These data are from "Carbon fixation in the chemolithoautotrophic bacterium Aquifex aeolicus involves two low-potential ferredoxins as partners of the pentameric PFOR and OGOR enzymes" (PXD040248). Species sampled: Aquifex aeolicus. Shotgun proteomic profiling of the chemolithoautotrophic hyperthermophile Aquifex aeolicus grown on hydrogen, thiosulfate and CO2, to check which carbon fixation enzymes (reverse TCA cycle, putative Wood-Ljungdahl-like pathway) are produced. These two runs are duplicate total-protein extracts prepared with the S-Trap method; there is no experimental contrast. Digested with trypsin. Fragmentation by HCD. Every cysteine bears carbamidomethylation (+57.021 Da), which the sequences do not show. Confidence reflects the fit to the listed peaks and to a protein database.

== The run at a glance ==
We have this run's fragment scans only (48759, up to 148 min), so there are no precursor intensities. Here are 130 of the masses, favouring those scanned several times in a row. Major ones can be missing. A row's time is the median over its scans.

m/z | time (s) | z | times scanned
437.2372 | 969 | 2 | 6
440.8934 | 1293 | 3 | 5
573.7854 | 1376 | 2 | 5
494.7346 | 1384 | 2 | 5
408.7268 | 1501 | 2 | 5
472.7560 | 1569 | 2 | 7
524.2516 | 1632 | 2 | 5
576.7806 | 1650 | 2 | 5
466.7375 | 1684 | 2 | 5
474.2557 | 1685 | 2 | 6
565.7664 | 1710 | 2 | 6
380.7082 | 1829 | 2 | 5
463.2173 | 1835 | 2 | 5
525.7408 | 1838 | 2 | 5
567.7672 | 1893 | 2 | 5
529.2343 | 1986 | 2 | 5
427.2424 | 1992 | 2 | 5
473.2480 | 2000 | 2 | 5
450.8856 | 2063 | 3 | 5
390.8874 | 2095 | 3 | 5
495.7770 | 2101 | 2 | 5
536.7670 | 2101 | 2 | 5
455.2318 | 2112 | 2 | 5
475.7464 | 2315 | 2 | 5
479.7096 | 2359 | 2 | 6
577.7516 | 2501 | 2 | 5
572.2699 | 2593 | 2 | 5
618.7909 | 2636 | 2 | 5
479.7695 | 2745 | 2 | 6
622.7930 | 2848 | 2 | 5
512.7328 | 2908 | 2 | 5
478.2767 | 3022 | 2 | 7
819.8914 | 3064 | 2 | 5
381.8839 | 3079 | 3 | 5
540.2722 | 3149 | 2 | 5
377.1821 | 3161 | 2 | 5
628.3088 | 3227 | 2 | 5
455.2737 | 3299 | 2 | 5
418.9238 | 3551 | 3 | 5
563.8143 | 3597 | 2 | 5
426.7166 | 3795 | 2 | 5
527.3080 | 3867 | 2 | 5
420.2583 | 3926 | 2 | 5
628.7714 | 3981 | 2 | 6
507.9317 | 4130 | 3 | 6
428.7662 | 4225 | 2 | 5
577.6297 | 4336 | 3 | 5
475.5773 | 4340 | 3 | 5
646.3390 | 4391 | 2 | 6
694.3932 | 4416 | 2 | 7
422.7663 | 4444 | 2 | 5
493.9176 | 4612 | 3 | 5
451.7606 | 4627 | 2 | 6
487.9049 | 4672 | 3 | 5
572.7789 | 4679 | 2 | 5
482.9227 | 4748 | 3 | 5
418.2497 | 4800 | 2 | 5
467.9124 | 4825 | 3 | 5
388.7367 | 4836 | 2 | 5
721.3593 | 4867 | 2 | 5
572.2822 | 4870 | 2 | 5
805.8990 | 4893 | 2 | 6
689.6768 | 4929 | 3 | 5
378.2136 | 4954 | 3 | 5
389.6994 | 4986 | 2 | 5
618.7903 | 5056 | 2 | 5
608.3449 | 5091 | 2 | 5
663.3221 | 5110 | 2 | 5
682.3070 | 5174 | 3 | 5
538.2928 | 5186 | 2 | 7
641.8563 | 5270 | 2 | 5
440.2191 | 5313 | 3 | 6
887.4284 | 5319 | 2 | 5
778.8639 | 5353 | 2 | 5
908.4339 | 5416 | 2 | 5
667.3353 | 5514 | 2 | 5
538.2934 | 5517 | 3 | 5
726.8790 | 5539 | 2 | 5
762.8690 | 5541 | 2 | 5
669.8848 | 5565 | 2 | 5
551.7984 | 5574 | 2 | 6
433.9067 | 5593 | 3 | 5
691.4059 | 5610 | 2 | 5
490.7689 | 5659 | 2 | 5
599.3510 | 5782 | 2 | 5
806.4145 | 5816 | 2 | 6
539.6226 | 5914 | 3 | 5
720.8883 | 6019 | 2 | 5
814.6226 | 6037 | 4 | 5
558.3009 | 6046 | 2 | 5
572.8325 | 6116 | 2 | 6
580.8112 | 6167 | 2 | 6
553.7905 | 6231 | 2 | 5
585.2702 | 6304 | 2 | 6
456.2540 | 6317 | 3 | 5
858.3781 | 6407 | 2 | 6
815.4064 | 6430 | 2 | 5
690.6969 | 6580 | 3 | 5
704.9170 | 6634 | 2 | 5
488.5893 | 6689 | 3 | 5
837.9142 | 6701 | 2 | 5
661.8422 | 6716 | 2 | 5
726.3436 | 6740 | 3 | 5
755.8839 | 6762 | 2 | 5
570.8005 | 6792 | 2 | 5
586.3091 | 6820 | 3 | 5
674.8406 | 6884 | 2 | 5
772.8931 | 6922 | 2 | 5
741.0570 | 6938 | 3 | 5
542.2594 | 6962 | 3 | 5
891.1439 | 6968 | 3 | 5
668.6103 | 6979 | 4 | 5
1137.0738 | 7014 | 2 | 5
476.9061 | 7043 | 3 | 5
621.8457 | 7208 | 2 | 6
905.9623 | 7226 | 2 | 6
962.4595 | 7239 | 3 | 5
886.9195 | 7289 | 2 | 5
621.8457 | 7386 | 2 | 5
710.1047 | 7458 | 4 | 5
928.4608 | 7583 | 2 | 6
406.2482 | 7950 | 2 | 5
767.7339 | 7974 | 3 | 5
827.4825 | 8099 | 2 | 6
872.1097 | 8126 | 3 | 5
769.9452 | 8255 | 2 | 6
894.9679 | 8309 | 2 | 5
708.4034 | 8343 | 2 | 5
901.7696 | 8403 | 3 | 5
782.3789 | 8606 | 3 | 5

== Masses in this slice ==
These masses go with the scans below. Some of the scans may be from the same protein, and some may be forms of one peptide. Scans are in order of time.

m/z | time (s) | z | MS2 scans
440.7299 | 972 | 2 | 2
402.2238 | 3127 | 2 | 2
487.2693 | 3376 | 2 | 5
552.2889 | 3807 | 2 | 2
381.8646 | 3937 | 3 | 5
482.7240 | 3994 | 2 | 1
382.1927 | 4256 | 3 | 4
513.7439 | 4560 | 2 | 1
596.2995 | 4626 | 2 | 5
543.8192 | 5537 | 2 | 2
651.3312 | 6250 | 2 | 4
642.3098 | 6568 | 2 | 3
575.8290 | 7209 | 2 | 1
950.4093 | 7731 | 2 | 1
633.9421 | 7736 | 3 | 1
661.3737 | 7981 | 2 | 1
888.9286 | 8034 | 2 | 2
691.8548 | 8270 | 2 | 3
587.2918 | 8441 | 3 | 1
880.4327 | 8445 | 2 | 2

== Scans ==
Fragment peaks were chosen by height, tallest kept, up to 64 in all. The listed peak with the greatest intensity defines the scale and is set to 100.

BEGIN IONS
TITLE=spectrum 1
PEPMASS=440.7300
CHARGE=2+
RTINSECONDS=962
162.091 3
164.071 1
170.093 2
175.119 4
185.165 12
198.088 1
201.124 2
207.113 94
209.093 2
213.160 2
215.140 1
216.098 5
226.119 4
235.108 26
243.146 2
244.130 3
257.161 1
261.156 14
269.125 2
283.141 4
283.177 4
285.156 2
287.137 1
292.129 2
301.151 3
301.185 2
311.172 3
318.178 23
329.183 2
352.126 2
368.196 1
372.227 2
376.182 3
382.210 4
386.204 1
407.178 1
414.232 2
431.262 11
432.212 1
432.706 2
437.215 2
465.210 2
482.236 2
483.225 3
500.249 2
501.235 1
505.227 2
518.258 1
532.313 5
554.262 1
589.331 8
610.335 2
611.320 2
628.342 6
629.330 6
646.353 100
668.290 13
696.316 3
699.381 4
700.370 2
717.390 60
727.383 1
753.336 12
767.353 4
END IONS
Match: YAGGTLGNK [99%]
From: NADH-quinone oxidoreductase subunit F (nuoF, O66841)
Annotation: y2 261.156, y3 318.178, y4 431.262, y5 532.313, y6 589.331, y7 646.353, y8 717.390, b2 235.108, b3 292.129, y2-H2O 243.146, y2-NH3 244.130, y3-NH3 301.151, y4-NH3 414.232, y7-H2O 628.342, y7-NH3 629.330, y8-H2O 699.381, y8-NH3 700.370, a2 207.113, int GGT-H2O 198.088, int TL 215.140, int GGT 216.098, int LGN 285.156, int AGGT 287.137, int GGTL 329.183, int TLGN 386.204

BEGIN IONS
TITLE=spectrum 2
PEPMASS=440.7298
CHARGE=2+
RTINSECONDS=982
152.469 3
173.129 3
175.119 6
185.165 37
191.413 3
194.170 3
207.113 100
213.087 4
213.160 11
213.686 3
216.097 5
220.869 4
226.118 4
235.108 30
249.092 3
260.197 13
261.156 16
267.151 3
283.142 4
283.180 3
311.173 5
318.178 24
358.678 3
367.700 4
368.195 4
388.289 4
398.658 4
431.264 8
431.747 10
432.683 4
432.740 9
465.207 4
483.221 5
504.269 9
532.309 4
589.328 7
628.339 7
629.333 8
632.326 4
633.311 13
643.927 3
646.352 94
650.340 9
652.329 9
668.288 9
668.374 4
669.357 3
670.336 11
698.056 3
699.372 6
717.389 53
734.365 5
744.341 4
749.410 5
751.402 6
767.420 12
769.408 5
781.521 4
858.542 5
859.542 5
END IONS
Same precursor as scan 1 and at about the same time. The peaks in common include that scan's b2, y2, y3, y4, y5, y6, y7 and y8.
Match: YAGGTLGNK [99%]
From: NADH-quinone oxidoreductase subunit F (nuoF, O66841)
Annotation: y2 261.156, y3 318.178, y4 431.264, y5 532.309, y6 589.328, y7 646.352, y8 717.389, b2 235.108, y7-H2O 628.339, y8-H2O 699.372, a2 207.113, int GGT 216.097

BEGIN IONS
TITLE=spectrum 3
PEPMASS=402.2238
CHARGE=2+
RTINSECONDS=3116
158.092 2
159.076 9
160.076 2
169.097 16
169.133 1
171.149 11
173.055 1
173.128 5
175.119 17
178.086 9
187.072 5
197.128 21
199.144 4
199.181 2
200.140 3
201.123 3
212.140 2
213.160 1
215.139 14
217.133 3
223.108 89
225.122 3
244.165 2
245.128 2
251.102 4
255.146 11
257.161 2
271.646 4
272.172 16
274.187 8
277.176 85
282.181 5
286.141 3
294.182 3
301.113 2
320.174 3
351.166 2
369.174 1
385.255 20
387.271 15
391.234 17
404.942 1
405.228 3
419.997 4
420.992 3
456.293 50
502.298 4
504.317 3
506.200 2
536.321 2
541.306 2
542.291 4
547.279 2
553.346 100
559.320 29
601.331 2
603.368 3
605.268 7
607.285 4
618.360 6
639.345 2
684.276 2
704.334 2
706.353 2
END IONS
Match: SYPAIPR [99%]
From: NADH-quinone oxidoreductase subunit F (nuoF, O66841)
Annotation: y1 175.119, y2 272.172, y3 385.255, y4 456.293, y5 553.346, y5++ 277.176, b2 251.102, y1-NH3 158.092, y2-NH3 255.146, y5-NH3 536.321, a2 223.108, int PA 169.097, int PAI 282.181

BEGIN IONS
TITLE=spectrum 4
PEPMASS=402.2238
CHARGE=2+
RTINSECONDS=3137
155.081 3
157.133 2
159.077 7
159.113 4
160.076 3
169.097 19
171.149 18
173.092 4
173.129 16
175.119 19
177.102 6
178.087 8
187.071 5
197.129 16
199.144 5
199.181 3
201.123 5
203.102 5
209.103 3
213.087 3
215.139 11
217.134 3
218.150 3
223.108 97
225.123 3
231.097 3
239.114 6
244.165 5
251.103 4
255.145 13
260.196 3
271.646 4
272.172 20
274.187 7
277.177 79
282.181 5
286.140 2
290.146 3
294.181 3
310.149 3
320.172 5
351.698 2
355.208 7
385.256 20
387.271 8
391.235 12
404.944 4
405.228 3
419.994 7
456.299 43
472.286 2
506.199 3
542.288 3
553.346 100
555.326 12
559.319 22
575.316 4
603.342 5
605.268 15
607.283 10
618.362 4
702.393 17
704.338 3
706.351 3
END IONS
Same precursor as scan 3 and at about the same time. Recurring here: that scan's b2, y1, y2, y3, y5 and y5++.
Match: SYPAIPR [99%]
From: NADH-quinone oxidoreductase subunit F (nuoF, O66841)
Annotation: y1 175.119, y2 272.172, y3 385.256, y5 553.346, y5++ 277.177, b2 251.103, y2-NH3 255.145, a2 223.108, int PA 169.097, int PAI 282.181

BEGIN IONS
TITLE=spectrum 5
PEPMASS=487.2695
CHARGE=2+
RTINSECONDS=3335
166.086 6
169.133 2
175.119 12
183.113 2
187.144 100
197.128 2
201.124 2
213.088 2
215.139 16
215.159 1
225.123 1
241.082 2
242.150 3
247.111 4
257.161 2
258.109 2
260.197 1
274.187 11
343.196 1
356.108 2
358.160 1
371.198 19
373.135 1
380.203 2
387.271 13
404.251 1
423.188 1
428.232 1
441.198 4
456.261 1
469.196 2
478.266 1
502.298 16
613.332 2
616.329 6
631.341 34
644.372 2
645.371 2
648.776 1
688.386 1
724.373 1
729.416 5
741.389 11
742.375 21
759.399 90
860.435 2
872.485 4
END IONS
Match: TLQEDIVR [99%]
From: Uncharacterized protein aq_545 (aq_545, O66822)
Annotation: y1 175.119, y2 274.187, y3 387.271, y4 502.298, y5 631.341, y6 759.399, y6++ 380.203, y7 872.485, b2 215.139, b3 343.196, y2-NH3 257.161, y5-H2O 613.332, y6-H2O 741.389, y6-NH3 742.375, y6-H2O++ 371.198, y7-NH3++ 428.232, b2-H2O 197.128, a2 187.144, parent-H2O++ 478.266, int LQ 242.150, int QE 258.109, int EDI 358.160, int QED 373.135

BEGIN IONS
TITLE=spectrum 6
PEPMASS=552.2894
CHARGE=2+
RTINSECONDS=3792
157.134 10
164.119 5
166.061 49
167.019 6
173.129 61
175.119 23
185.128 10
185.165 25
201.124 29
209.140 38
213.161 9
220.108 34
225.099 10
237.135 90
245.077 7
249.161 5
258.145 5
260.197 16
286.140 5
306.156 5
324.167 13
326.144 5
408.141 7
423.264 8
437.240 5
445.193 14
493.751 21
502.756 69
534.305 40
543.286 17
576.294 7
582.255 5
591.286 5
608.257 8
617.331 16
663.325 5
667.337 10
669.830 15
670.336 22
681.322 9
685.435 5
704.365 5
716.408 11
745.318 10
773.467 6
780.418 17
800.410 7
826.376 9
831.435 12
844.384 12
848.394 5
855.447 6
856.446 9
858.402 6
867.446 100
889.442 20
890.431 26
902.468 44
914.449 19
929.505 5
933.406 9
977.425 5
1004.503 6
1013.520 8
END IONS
Match: VHSIDEYLK [99%]
From: NADH-quinone oxidoreductase subunit F (nuoF, O66841)
Annotation: y2 260.197, y3 423.264, y5 667.337, y6 780.418, y7 867.446, y8 1004.503, y8++ 502.756, b2 237.135, b3 324.167, b6 681.322, b7 844.384, y8-H2O++ 493.751, b3-H2O 306.156, b7-H2O 826.376, a2 209.140, parent-H2O++ 543.286, int DEY 408.141, int SIDE 445.193

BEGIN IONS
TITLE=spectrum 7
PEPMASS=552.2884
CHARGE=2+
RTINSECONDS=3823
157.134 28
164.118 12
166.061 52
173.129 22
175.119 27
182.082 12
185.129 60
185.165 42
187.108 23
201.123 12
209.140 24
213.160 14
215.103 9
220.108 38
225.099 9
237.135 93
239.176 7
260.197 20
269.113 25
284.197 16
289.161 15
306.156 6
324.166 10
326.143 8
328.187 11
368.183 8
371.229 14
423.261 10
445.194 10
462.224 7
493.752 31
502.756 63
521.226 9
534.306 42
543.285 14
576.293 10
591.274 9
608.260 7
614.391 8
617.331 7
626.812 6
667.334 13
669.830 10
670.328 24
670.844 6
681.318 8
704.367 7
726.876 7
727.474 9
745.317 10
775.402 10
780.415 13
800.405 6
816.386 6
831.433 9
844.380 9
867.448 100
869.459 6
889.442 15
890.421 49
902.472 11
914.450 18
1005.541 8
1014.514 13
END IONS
Same precursor as scan 6. Shared peaks include scan 6's b6, b7, y2, y3, y5, y6, y7 and y8++.
Match: VHSIDEYLK [99%]
From: NADH-quinone oxidoreductase subunit F (nuoF, O66841)
Annotation: y2 260.197, y3 423.261, y5 667.334, y6 780.415, y7 867.448, y8++ 502.756, b2 237.135, b3 324.166, b6 681.318, b7 844.380, y8-H2O++ 493.752, b3-H2O 306.156, a2 209.140, a7 816.386, parent-H2O++ 543.285, int SIDE 445.194, int IDEY 521.226

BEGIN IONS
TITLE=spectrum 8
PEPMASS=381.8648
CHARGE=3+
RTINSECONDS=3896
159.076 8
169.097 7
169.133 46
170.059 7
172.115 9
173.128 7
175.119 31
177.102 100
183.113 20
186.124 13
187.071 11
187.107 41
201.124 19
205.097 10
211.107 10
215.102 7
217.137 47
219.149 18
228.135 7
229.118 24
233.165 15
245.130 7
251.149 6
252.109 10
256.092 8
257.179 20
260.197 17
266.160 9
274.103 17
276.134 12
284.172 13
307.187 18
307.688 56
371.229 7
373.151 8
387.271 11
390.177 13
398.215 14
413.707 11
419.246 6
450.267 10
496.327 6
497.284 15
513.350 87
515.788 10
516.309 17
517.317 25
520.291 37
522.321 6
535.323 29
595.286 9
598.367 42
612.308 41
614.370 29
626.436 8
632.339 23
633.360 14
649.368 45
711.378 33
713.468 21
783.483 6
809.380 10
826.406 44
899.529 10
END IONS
Match: GFIDVDVNHK [99%]
From: Uncharacterized protein aq_545 (aq_545, O66822)
Annotation: y2 284.172, y3 398.215, y4 497.284, y5 612.308, y6 711.378, y7 826.406, y7++ 413.707, b2 205.097, y2-H2O 266.160, y5-NH3 595.286, y7-NH3 809.380, a2 177.102

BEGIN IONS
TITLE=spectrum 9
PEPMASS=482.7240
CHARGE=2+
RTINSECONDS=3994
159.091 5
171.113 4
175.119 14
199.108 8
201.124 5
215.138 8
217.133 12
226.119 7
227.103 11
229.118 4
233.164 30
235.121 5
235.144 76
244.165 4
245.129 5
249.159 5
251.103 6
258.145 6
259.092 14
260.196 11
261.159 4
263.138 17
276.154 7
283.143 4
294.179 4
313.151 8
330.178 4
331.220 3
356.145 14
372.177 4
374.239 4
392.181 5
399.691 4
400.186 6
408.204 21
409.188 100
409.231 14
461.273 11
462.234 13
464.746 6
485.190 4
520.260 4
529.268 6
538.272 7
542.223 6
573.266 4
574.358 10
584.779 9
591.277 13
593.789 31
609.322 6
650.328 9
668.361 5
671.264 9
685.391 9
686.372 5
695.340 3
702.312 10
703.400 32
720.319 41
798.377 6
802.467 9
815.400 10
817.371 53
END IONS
Match: FPEEWEK [99%]
From: NADH-quinone oxidoreductase subunit F (nuoF, O66841)
Annotation: y2 276.154, y3 462.234, y4 591.277, y5 720.319, y6 817.371, y6++ 409.188, b2 245.129, y2-H2O 258.145, y4-H2O 573.266, y5-H2O 702.312, y6-H2O++ 400.186, a2 217.133, int PEE 356.145, int PEEW 542.223, int PEEWE 671.264, immonium W 159.091
Apparently also in the isolation window: YVELSNKI, 2+, precursor 483.27. Ions: y2 260.196, b2 263.138, y3 374.239, b3 392.181, y4 461.273, y5 574.358, y6 703.400, y7 802.467

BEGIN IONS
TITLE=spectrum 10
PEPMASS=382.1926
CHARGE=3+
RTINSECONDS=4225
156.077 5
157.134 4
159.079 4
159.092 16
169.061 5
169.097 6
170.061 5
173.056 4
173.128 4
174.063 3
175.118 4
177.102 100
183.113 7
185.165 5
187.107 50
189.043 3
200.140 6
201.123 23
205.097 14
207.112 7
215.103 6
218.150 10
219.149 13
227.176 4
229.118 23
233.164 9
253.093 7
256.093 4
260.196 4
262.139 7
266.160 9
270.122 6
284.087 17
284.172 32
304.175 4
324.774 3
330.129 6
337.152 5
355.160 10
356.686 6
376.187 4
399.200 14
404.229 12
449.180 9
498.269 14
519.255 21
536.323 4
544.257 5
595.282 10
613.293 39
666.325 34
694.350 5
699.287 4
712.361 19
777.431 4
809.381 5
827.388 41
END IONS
Compared with scan 8, this peptide measures about 0.98 Da heavier. The peaks in common include scan 8's b2 and y2. Moved by the same mass: that scan's y3 to 399.200, y4 to 498.269, y5 to 613.293, y6 to 712.361, y7 to 827.388.
Match: GFIDVDVN(+0.98)HK [99%]
From: Uncharacterized protein aq_545 (aq_545, O66822)
Annotation: y2 284.172, y3 399.200, y4 498.269, y5 613.293, y6 712.361, y6++ 356.686, y7 827.388, b2 205.097, y2-H2O 266.160, y5-H2O 595.282, y6-H2O 694.350, y7-H2O 809.381, a2 177.102, parent-H2O+++ 376.187, int DV-CO 187.107, int ID-CO 201.123, int DV 215.103, int ID 229.118, int N(+0.98)H 253.093, int DVD 330.129

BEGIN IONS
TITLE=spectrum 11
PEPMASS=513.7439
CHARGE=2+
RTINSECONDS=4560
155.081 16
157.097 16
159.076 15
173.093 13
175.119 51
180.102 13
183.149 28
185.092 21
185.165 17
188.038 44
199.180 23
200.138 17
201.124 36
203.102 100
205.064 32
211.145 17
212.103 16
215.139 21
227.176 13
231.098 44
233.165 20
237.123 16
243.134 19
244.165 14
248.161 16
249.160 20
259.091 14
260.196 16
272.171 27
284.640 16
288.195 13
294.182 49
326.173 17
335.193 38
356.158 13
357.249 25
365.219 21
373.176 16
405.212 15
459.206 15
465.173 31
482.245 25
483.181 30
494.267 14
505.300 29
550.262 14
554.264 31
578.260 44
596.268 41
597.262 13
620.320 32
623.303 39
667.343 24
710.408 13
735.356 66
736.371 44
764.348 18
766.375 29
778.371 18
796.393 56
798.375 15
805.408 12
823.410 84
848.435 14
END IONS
Match: TEELMEFK [99%]
From: Long-chain-fatty-acid CoA ligase (fadD, O67119)
Annotation: y2 294.182, y4 554.264, y5 667.343, y6 796.393, b2 231.098, y3-H2O 405.212, y6-H2O 778.371, a2 203.102

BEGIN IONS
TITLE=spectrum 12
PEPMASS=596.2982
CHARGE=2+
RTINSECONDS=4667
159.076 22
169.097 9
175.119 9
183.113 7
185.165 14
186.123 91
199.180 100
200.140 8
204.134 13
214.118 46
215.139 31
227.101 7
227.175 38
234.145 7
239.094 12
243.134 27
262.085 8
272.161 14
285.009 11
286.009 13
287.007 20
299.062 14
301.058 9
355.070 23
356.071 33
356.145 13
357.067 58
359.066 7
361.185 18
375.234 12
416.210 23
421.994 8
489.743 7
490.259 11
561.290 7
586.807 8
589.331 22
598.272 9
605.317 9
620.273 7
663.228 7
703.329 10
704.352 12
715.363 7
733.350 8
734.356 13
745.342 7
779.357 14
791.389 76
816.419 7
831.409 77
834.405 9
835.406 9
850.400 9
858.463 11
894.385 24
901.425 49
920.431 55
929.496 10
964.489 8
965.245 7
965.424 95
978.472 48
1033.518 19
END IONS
Match: NVFPEEIESK [98%]
From: Long-chain-fatty-acid CoA ligase (fadD, O67119)
Annotation: y2 234.145, y5 605.317, y6 734.356, y7 831.409, y7++ 416.210, y8 978.472, y8++ 489.743, b2 214.118, b3 361.185, a2 186.123, int PEE 356.145, int PEEIE 598.272
Apparently also in the isolation window: IIADAM(+15.99)EEVGK, 2+, precursor 596.30. Ions: y2 204.134, b2 227.175, y5 561.290, y7 779.357, y8 894.385, y9 965.424

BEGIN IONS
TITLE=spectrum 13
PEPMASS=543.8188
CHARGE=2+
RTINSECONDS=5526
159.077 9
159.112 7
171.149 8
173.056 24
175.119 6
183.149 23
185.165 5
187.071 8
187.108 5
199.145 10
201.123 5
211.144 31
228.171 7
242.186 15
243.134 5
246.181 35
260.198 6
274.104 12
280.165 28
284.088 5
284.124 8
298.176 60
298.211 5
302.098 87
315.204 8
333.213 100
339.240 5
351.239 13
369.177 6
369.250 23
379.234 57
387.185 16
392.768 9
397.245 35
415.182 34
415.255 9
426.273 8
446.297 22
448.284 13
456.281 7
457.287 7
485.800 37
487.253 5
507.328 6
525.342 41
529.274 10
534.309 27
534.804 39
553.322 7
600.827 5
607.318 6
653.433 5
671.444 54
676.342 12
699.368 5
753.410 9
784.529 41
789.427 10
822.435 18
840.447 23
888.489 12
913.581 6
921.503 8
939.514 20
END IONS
Match: VVVIFPEGAR [90%]
From: Long-chain-fatty-acid CoA ligase (fadD, O67119)
Annotation: y1 175.119, y5 529.274, y6 676.342, y7 789.427, y8 888.489, b2 199.145, b3 298.211, a2 171.149

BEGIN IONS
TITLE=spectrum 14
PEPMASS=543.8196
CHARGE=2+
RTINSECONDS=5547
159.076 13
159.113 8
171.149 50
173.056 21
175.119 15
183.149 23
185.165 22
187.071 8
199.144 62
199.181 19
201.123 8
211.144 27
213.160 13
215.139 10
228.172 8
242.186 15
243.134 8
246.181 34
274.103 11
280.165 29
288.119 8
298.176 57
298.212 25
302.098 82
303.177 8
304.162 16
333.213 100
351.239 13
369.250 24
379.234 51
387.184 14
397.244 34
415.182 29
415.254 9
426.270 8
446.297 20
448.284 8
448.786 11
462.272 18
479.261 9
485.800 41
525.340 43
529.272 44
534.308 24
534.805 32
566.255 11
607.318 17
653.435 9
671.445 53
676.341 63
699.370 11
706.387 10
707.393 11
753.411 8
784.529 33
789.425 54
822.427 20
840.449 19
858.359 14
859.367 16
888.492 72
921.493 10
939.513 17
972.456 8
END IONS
The same precursor as scan 13 and at about the same time. Shared peaks include that scan's b2, b3, y1, y5, y6, y7 and y8.
Match: VVVIFPEGAR [99%]
From: Long-chain-fatty-acid CoA ligase (fadD, O67119)
Annotation: y1 175.119, y3 303.177, y5 529.272, y6 676.341, y7 789.425, y8 888.492, b2 199.144, b3 298.212, a2 171.149

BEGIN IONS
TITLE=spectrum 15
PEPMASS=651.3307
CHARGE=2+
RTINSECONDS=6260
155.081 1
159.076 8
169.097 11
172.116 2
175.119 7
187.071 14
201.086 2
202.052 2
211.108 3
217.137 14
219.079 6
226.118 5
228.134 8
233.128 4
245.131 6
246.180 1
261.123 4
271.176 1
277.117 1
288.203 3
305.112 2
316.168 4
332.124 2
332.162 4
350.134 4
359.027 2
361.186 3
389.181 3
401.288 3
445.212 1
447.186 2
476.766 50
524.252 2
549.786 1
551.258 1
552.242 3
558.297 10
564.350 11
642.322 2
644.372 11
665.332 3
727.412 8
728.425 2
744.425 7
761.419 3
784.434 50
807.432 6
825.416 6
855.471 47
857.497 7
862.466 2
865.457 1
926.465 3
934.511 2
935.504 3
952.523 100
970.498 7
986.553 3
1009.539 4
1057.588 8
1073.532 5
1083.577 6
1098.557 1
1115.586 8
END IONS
Match: GEYPAGYYILR [99%]
From: NADH-quinone oxidoreductase subunit F (nuoF, O66841)
Annotation: y1 175.119, y2 288.203, y3 401.288, y4 564.350, y5 727.412, y6 784.434, y7 855.471, y8 952.523, y8++ 476.766, y9 1115.586, y9++ 558.297, b2 187.071, b3 350.134, b4 447.186, y2-NH3 271.176, y8-NH3 935.504, y9-NH3 1098.557, y9-NH3++ 549.786, b3-H2O 332.124, a2 159.076, parent-H2O++ 642.322, int PA 169.097, int PAG 226.118, int YP-CO 233.128, int YP 261.123, int YPAG 389.181, int PAGYY 552.242, int PAGYYI 665.332
Apparently also in the isolation window: AM(+15.99)IYYPLTTGR, 2+, precursor 651.33. Ions: b2 219.079, b3 332.162, y6 644.372, y7 807.432, y8 970.498, y9 1083.577

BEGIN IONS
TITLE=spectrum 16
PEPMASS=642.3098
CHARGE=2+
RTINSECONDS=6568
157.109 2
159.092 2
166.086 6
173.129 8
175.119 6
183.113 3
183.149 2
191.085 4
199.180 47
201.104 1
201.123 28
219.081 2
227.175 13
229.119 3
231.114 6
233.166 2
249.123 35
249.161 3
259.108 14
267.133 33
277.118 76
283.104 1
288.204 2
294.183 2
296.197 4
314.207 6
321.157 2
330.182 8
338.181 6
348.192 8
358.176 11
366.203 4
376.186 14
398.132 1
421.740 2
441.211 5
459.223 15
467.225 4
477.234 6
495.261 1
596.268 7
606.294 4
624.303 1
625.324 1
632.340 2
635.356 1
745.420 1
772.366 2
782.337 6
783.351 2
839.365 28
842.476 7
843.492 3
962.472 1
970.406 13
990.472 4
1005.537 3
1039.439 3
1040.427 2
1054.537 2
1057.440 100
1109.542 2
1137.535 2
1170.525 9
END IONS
Match: IISMGWEEYR [99%]
From: NADH-quinone oxidoreductase subunit F (nuoF, O66841)
Annotation: y1 175.119, y2 338.181, y3 467.225, y4 596.268, y6 839.365, y7 970.406, y8 1057.440, y9 1170.525, b2 227.175, b3 314.207, y1-H2O 157.109, y2-NH3 321.157, y8-H2O 1039.439, b3-H2O 296.197, a2 199.180, int IS-CO 173.129, int IS-H2O 183.113, int SM-CO 191.085, int IS 201.123, int SM 219.081, immonium W 159.092

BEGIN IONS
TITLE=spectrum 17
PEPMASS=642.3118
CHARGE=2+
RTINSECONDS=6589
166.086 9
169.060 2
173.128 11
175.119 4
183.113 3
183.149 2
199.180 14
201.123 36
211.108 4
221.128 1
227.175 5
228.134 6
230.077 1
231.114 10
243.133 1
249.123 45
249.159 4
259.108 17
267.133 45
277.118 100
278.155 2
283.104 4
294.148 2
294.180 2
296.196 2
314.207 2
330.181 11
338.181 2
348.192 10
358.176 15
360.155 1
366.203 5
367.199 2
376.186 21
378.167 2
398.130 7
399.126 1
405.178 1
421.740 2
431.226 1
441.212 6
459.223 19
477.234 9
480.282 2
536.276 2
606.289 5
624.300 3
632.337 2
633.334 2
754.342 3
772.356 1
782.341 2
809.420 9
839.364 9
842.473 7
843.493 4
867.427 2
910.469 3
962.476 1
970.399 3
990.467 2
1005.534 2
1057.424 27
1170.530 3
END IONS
The same precursor as scan 16 and at about the same time. Shared peaks include that scan's b2, b3, y1, y2, y6, y7, y8 and y9.
Match: IISMGWEEYR [80%]
From: NADH-quinone oxidoreductase subunit F (nuoF, O66841), if the peptide is right
Annotation: y1 175.119, y2 338.181, y5 782.341, y6 839.364, y7 970.399, y8 1057.424, y9 1170.530, b2 227.175, b3 314.207, b3-H2O 296.196, a2 199.180

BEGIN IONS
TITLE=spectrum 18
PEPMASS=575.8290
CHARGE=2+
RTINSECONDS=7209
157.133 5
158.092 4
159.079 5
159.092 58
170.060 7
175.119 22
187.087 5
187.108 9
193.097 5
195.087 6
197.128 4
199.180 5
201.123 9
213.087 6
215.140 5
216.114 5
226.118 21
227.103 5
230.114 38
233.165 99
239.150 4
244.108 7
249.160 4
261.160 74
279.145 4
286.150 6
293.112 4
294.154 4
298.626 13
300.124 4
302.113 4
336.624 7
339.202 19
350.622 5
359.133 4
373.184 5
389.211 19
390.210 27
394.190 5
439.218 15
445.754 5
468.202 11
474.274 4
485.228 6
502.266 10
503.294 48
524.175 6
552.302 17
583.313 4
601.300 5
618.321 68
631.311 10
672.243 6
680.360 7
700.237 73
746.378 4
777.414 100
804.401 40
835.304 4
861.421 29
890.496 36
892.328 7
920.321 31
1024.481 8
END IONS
Match: FLLPQIYEK [99%]
From: Long-chain-fatty-acid CoA ligase (fadD, O67119)
Annotation: y3 439.218, y4 552.302, y5 680.360, y6 777.414, y6++ 389.211, y7 890.496, y7++ 445.754, b2 261.160, a2 233.165, int LPQ 339.202, int PQIY 502.266, int PQIYE 631.311

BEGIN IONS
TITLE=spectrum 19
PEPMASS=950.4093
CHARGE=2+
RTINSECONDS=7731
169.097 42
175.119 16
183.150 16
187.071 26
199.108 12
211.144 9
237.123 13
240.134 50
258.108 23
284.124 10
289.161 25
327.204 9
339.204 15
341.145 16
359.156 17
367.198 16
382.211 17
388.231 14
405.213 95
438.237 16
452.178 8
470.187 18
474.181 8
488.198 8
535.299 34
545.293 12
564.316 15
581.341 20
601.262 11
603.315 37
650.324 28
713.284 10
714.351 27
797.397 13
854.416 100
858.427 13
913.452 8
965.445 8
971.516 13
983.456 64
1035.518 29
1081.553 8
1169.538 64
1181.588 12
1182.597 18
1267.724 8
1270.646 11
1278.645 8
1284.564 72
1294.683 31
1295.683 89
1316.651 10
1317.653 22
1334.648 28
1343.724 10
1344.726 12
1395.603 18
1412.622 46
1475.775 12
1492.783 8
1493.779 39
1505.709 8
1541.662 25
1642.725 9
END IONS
Match: GEATEQDWEGFDFVNR [99%]
From: NADH-quinone oxidoreductase subunit F (nuoF, O66841)
Annotation: y1 175.119, y2 289.161, y3 388.231, y4 535.299, y5 650.324, y6 797.397, y7 854.416, y8 983.456, y9 1169.538, y10 1284.564, y11 1412.622, y12 1541.662, y13 1642.725, b2 187.071, b3 258.108, b4 359.156, b5 488.198, y8-H2O 965.445, y11-NH3 1395.603, b4-H2O 341.145, b5-H2O 470.187, int TEQD 474.181
Apparently also in the isolation window: LAPIGNPAMPM(+15.99)VFPDSVK, 2+, precursor 950.49. Ions: y5 545.293, y9 1035.518, y12 1334.648, y14 1505.709

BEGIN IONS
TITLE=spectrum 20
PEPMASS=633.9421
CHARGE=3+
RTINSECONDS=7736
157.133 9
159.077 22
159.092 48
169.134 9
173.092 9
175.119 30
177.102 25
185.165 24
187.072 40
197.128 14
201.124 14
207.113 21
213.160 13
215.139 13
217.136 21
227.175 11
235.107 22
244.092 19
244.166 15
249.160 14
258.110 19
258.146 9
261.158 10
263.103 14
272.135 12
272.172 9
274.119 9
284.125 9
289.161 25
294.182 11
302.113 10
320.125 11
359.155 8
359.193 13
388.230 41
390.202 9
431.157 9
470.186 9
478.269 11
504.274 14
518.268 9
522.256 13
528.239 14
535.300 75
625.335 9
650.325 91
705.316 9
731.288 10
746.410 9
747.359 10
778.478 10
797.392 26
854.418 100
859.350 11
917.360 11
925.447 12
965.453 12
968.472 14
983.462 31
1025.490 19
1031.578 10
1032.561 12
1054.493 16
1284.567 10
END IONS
The same neutral mass as scan 19, at another charge and at about the same time. The peaks in common include that scan's y2, y3, y4, y5, y6, y7, y8 and y10.
Match: GEATEQDWEGFDFVNR [99%]
From: NADH-quinone oxidoreductase subunit F (nuoF, O66841)
Annotation: y1 175.119, y2 289.161, y3 388.230, y4 535.300, y5 650.325, y6 797.392, y7 854.418, y8 983.462, y10 1284.567, b2 187.072, b3 258.110, b4 359.155, b7 731.288, b8 917.360, y2-NH3 272.135, y4-NH3 518.268, y6-H2O++ 390.202, y8-H2O 965.453, b5-H2O 470.186, a2 159.077, int AT 173.092, int FD-CO 235.107, int QD 244.092, int FD 263.103, int DW-CO 274.119, int DW 302.113, int GFD 320.125, int DWE 431.157, immonium W 159.092

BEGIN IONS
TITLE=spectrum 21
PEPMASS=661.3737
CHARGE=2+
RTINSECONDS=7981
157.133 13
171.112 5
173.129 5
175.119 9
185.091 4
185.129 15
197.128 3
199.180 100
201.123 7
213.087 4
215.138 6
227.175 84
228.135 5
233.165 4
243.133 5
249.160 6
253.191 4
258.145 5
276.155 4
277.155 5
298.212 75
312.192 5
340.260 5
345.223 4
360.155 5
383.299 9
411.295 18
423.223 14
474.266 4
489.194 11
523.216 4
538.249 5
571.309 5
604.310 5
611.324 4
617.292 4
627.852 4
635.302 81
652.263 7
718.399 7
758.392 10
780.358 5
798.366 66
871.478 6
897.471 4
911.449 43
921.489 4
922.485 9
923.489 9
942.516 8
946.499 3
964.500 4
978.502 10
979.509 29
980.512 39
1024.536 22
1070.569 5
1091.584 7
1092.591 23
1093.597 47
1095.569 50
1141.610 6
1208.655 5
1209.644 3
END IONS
Match: LLALIYPDFEK [99%]
From: Long-chain-fatty-acid CoA ligase (fadD, O67119)
Annotation: y2 276.155, y3 423.223, y4 538.249, y5 635.302, y6 798.366, y7 911.449, y8 1024.536, y9 1095.569, y10 1208.655, b2 227.175, b3 298.212, b4 411.295, y2-H2O 258.145, y5-H2O 617.292, y6-H2O 780.358, a2 199.180, a4 383.299, int LA-CO 157.133, int PD-CO 185.091, int LA 185.129, int PD 213.087, int IY-CO 249.160, int IY 277.155, int PDF 360.155, int PDFE 489.194, int YPDF 523.216

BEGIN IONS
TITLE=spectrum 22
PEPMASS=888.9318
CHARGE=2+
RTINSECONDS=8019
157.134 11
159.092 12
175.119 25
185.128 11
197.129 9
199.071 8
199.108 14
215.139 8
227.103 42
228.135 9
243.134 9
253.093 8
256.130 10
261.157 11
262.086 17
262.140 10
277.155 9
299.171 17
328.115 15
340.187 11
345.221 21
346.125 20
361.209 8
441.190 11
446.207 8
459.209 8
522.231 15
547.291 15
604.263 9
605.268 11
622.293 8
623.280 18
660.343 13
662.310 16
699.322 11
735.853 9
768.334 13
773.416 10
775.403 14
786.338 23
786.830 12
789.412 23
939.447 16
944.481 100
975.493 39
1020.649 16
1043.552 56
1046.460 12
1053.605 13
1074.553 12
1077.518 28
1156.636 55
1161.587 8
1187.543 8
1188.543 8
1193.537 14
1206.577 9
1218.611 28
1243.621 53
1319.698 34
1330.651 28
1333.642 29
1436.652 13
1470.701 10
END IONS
Match: ALNM(+15.99)SPEEIIDWVDK picked at isotope +1 [99%]
From: NADH-quinone oxidoreductase subunit F (nuoF, O66841)
Annotation: y2 262.140, y3 361.209, y4 547.291, y5 662.310, y6 775.403, y10 1243.621, y11 1330.651, b2 185.128, b3 299.171, b4 446.207, a2 157.134, immonium W 159.092

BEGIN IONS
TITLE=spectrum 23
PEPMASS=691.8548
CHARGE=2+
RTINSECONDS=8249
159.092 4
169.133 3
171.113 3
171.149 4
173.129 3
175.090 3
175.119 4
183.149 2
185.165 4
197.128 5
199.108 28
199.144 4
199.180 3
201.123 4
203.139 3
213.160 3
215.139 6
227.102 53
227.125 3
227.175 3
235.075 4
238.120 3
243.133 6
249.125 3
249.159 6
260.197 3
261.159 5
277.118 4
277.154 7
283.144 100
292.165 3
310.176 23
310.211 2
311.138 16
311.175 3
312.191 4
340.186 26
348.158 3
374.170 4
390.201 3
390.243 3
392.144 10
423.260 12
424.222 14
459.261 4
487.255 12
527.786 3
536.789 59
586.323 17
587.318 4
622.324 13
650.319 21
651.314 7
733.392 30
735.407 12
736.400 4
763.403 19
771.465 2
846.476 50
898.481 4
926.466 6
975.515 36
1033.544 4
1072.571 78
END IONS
Match: YFPEIFYLYK [99%]
From: Uncharacterized protein aq_545 (aq_545, O66822)
Annotation: y2 310.176, y3 423.260, y4 586.323, y5 733.392, y6 846.476, y7 975.515, y8 1072.571, y8++ 536.789, b2 311.138, b5 650.319, y2-H2O 292.165, y8-H2O++ 527.786, a2 283.144, a5 622.324, int PE-CO 199.108, int EI-CO 215.139, int PE 227.102, int EI 243.133, int YL-CO 249.159, int IF 261.159, int YL 277.154, int PEI 340.186, int FPE 374.170, int EIF 390.201, int IFY 424.222, int FPEI 487.255, int PEIFYL 763.403

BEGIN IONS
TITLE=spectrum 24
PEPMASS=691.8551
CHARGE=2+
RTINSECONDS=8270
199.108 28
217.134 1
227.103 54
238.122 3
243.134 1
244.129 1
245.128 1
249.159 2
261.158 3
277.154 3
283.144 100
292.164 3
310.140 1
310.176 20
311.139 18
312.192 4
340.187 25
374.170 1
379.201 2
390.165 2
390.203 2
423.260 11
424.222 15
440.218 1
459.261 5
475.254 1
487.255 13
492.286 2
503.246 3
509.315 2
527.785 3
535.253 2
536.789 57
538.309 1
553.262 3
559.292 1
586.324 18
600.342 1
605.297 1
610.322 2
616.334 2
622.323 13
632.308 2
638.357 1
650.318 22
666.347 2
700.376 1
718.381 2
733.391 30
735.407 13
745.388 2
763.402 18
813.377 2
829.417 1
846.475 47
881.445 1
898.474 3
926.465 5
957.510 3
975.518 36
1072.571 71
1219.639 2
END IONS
Same precursor as scan 23 and at about the same time. The peaks in common include that scan's y2, y3, y4, y5, y6, y7, y8 and y8++.
Match: YFPEIFYLYK [99%]
From: Uncharacterized protein aq_545 (aq_545, O66822)
Annotation: y2 310.176, y3 423.260, y4 586.324, y5 733.391, y6 846.475, y7 975.518, y8 1072.571, y8++ 536.789, y9 1219.639, y9++ 610.322, b2 311.139, b5 650.318, y2-H2O 292.164, y7-H2O 957.510, y8-H2O++ 527.785, b5-H2O 632.308, a2 283.144, a5 622.323, int PE-CO 199.108, int FP-CO 217.134, int PE 227.103, int EI 243.134, int FP 245.128, int YL-CO 249.159, int IF 261.158, int YL 277.154, int PEI 340.187, int FPE 374.170, int EIF 390.203, int IFY 424.222, int YLY 440.218, int FPEI 487.255, int EIFY 553.262, int PEIFYL 763.402

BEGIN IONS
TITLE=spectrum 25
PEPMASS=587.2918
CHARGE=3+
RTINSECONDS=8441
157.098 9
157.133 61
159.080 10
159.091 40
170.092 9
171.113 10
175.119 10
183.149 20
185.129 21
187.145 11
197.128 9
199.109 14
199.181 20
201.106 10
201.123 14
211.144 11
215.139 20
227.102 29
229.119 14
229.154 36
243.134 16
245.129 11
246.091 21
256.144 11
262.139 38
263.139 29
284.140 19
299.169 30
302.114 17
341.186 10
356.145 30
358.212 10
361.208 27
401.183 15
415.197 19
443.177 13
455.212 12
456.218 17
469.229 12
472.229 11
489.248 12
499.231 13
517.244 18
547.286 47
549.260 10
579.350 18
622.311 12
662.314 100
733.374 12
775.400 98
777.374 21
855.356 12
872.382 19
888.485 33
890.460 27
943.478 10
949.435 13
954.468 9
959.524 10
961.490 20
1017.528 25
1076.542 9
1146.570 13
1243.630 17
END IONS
Match: ALNMSPEEIIDWVDK [99%]
From: NADH-quinone oxidoreductase subunit F (nuoF, O66841)
Annotation: y2 262.139, y3 361.208, y4 547.286, y5 662.314, y6 775.400, y7 888.485, y8 1017.528, y9 1146.570, y10 1243.630, y10++ 622.311, b2 185.129, b3 299.169, b5 517.244, b8 872.382, b5-H2O 499.231, b8-NH3 855.356, a2 157.133, a5 489.248, int PE-CO 199.109, int ID-CO 201.123, int EI-CO 215.139, int PE 227.102, int ID 229.119, int EI 243.134, int NM 246.091, int DW 302.114, int PEE 356.145, int DWV 401.183, int IDW 415.197, int SPEE 443.177, int PEEI 469.229, immonium W 159.091

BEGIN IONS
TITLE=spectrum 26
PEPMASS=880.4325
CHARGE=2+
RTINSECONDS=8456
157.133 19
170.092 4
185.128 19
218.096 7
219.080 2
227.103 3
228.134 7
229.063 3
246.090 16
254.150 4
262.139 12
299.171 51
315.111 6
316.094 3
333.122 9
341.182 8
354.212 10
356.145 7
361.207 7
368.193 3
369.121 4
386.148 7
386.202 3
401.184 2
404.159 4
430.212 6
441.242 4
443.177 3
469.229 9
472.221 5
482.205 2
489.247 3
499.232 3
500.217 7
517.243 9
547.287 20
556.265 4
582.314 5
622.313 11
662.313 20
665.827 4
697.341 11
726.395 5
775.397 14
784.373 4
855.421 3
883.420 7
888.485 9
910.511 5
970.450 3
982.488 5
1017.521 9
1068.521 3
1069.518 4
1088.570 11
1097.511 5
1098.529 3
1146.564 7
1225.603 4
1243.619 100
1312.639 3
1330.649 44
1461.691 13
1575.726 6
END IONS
Same neutral mass as scan 25, in a different charge state and at about the same time. The peaks in common include that scan's y4, y5, y6, y7, y8, y9, y10 and y10++.
Match: ALNMSPEEIIDWVDK [99%]
From: NADH-quinone oxidoreductase subunit F (nuoF, O66841)
Annotation: y2 262.139, y3 361.207, y4 547.287, y5 662.313, y6 775.397, y7 888.485, y8 1017.521, y9 1146.564, y10 1243.619, y10++ 622.313, y11 1330.649, y11++ 665.827, y12 1461.691, y13 1575.726, b2 185.128, b3 299.171, b4 430.212, b5 517.243, y10-H2O 1225.603, y11-H2O 1312.639, b5-H2O 499.232, b5-NH3 500.217, a2 157.133, a5 489.247, int NM-CO 218.096, int MS 219.080, int PE 227.103, int LN 228.134, int NM 246.090, int NMS-H2O 315.111, int NMS 333.122, int PEE 356.145, int DWV 401.184, int SPEE 443.177, int PEEI 469.229, int PEEII 582.314, int PEEIID 697.341

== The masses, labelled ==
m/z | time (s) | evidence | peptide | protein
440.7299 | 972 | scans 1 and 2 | YAGGTLGNK | nuoF
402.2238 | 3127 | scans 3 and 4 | SYPAIPR | nuoF
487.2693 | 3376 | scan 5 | TLQEDIVR | aq_545
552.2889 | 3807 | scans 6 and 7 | VHSIDEYLK | nuoF
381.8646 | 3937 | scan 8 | GFIDVDVNHK | aq_545
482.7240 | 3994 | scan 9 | FPEEWEK | nuoF
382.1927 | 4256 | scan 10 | GFIDVDVN(+0.98)HK | aq_545
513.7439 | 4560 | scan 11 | TEELMEFK | fadD
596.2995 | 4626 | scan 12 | NVFPEEIESK | fadD
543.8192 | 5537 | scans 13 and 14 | VVVIFPEGAR | fadD
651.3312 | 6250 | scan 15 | GEYPAGYYILR | nuoF
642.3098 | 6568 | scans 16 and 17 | IISMGWEEYR | nuoF
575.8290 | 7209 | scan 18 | FLLPQIYEK | fadD
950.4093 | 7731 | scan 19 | GEATEQDWEGFDFVNR | nuoF
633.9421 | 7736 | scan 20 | GEATEQDWEGFDFVNR | nuoF
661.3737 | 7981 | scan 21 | LLALIYPDFEK | fadD
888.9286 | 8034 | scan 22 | ALNM(+15.99)SPEEIIDWVDK picked at isotope +1 | nuoF
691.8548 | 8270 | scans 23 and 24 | YFPEIFYLYK | aq_545
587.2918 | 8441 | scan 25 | ALNMSPEEIIDWVDK | nuoF
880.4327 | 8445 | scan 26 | ALNMSPEEIIDWVDK | nuoF

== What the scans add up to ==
- Scans 1, 2, 3, 4, 6, 7, 9, 15, 16, 19, 20, 22, 25 and 26: 8 peptides of NADH-quinone oxidoreductase subunit F (nuoF, O66841). These scans cover residues 3-9, 28-36, 46-60, 136-146, 230-239, 279-287, 370-385 and 410-416 of its 426 residues. Scan 17 may belong here too.
- Scans 5, 8, 10, 23 and 24: 3 peptides of Uncharacterized protein aq_545 (aq_545, O66822). These scans cover residues 301-310, 324-333 and 377-384 of its 399 residues.
- Scans 11, 12, 13, 14, 18 and 21: 5 peptides of Long-chain-fatty-acid CoA ligase (fadD, O67119). These scans cover residues 407-416, 436-446, 498-506, 729-738 and 741-748 of its 823 residues.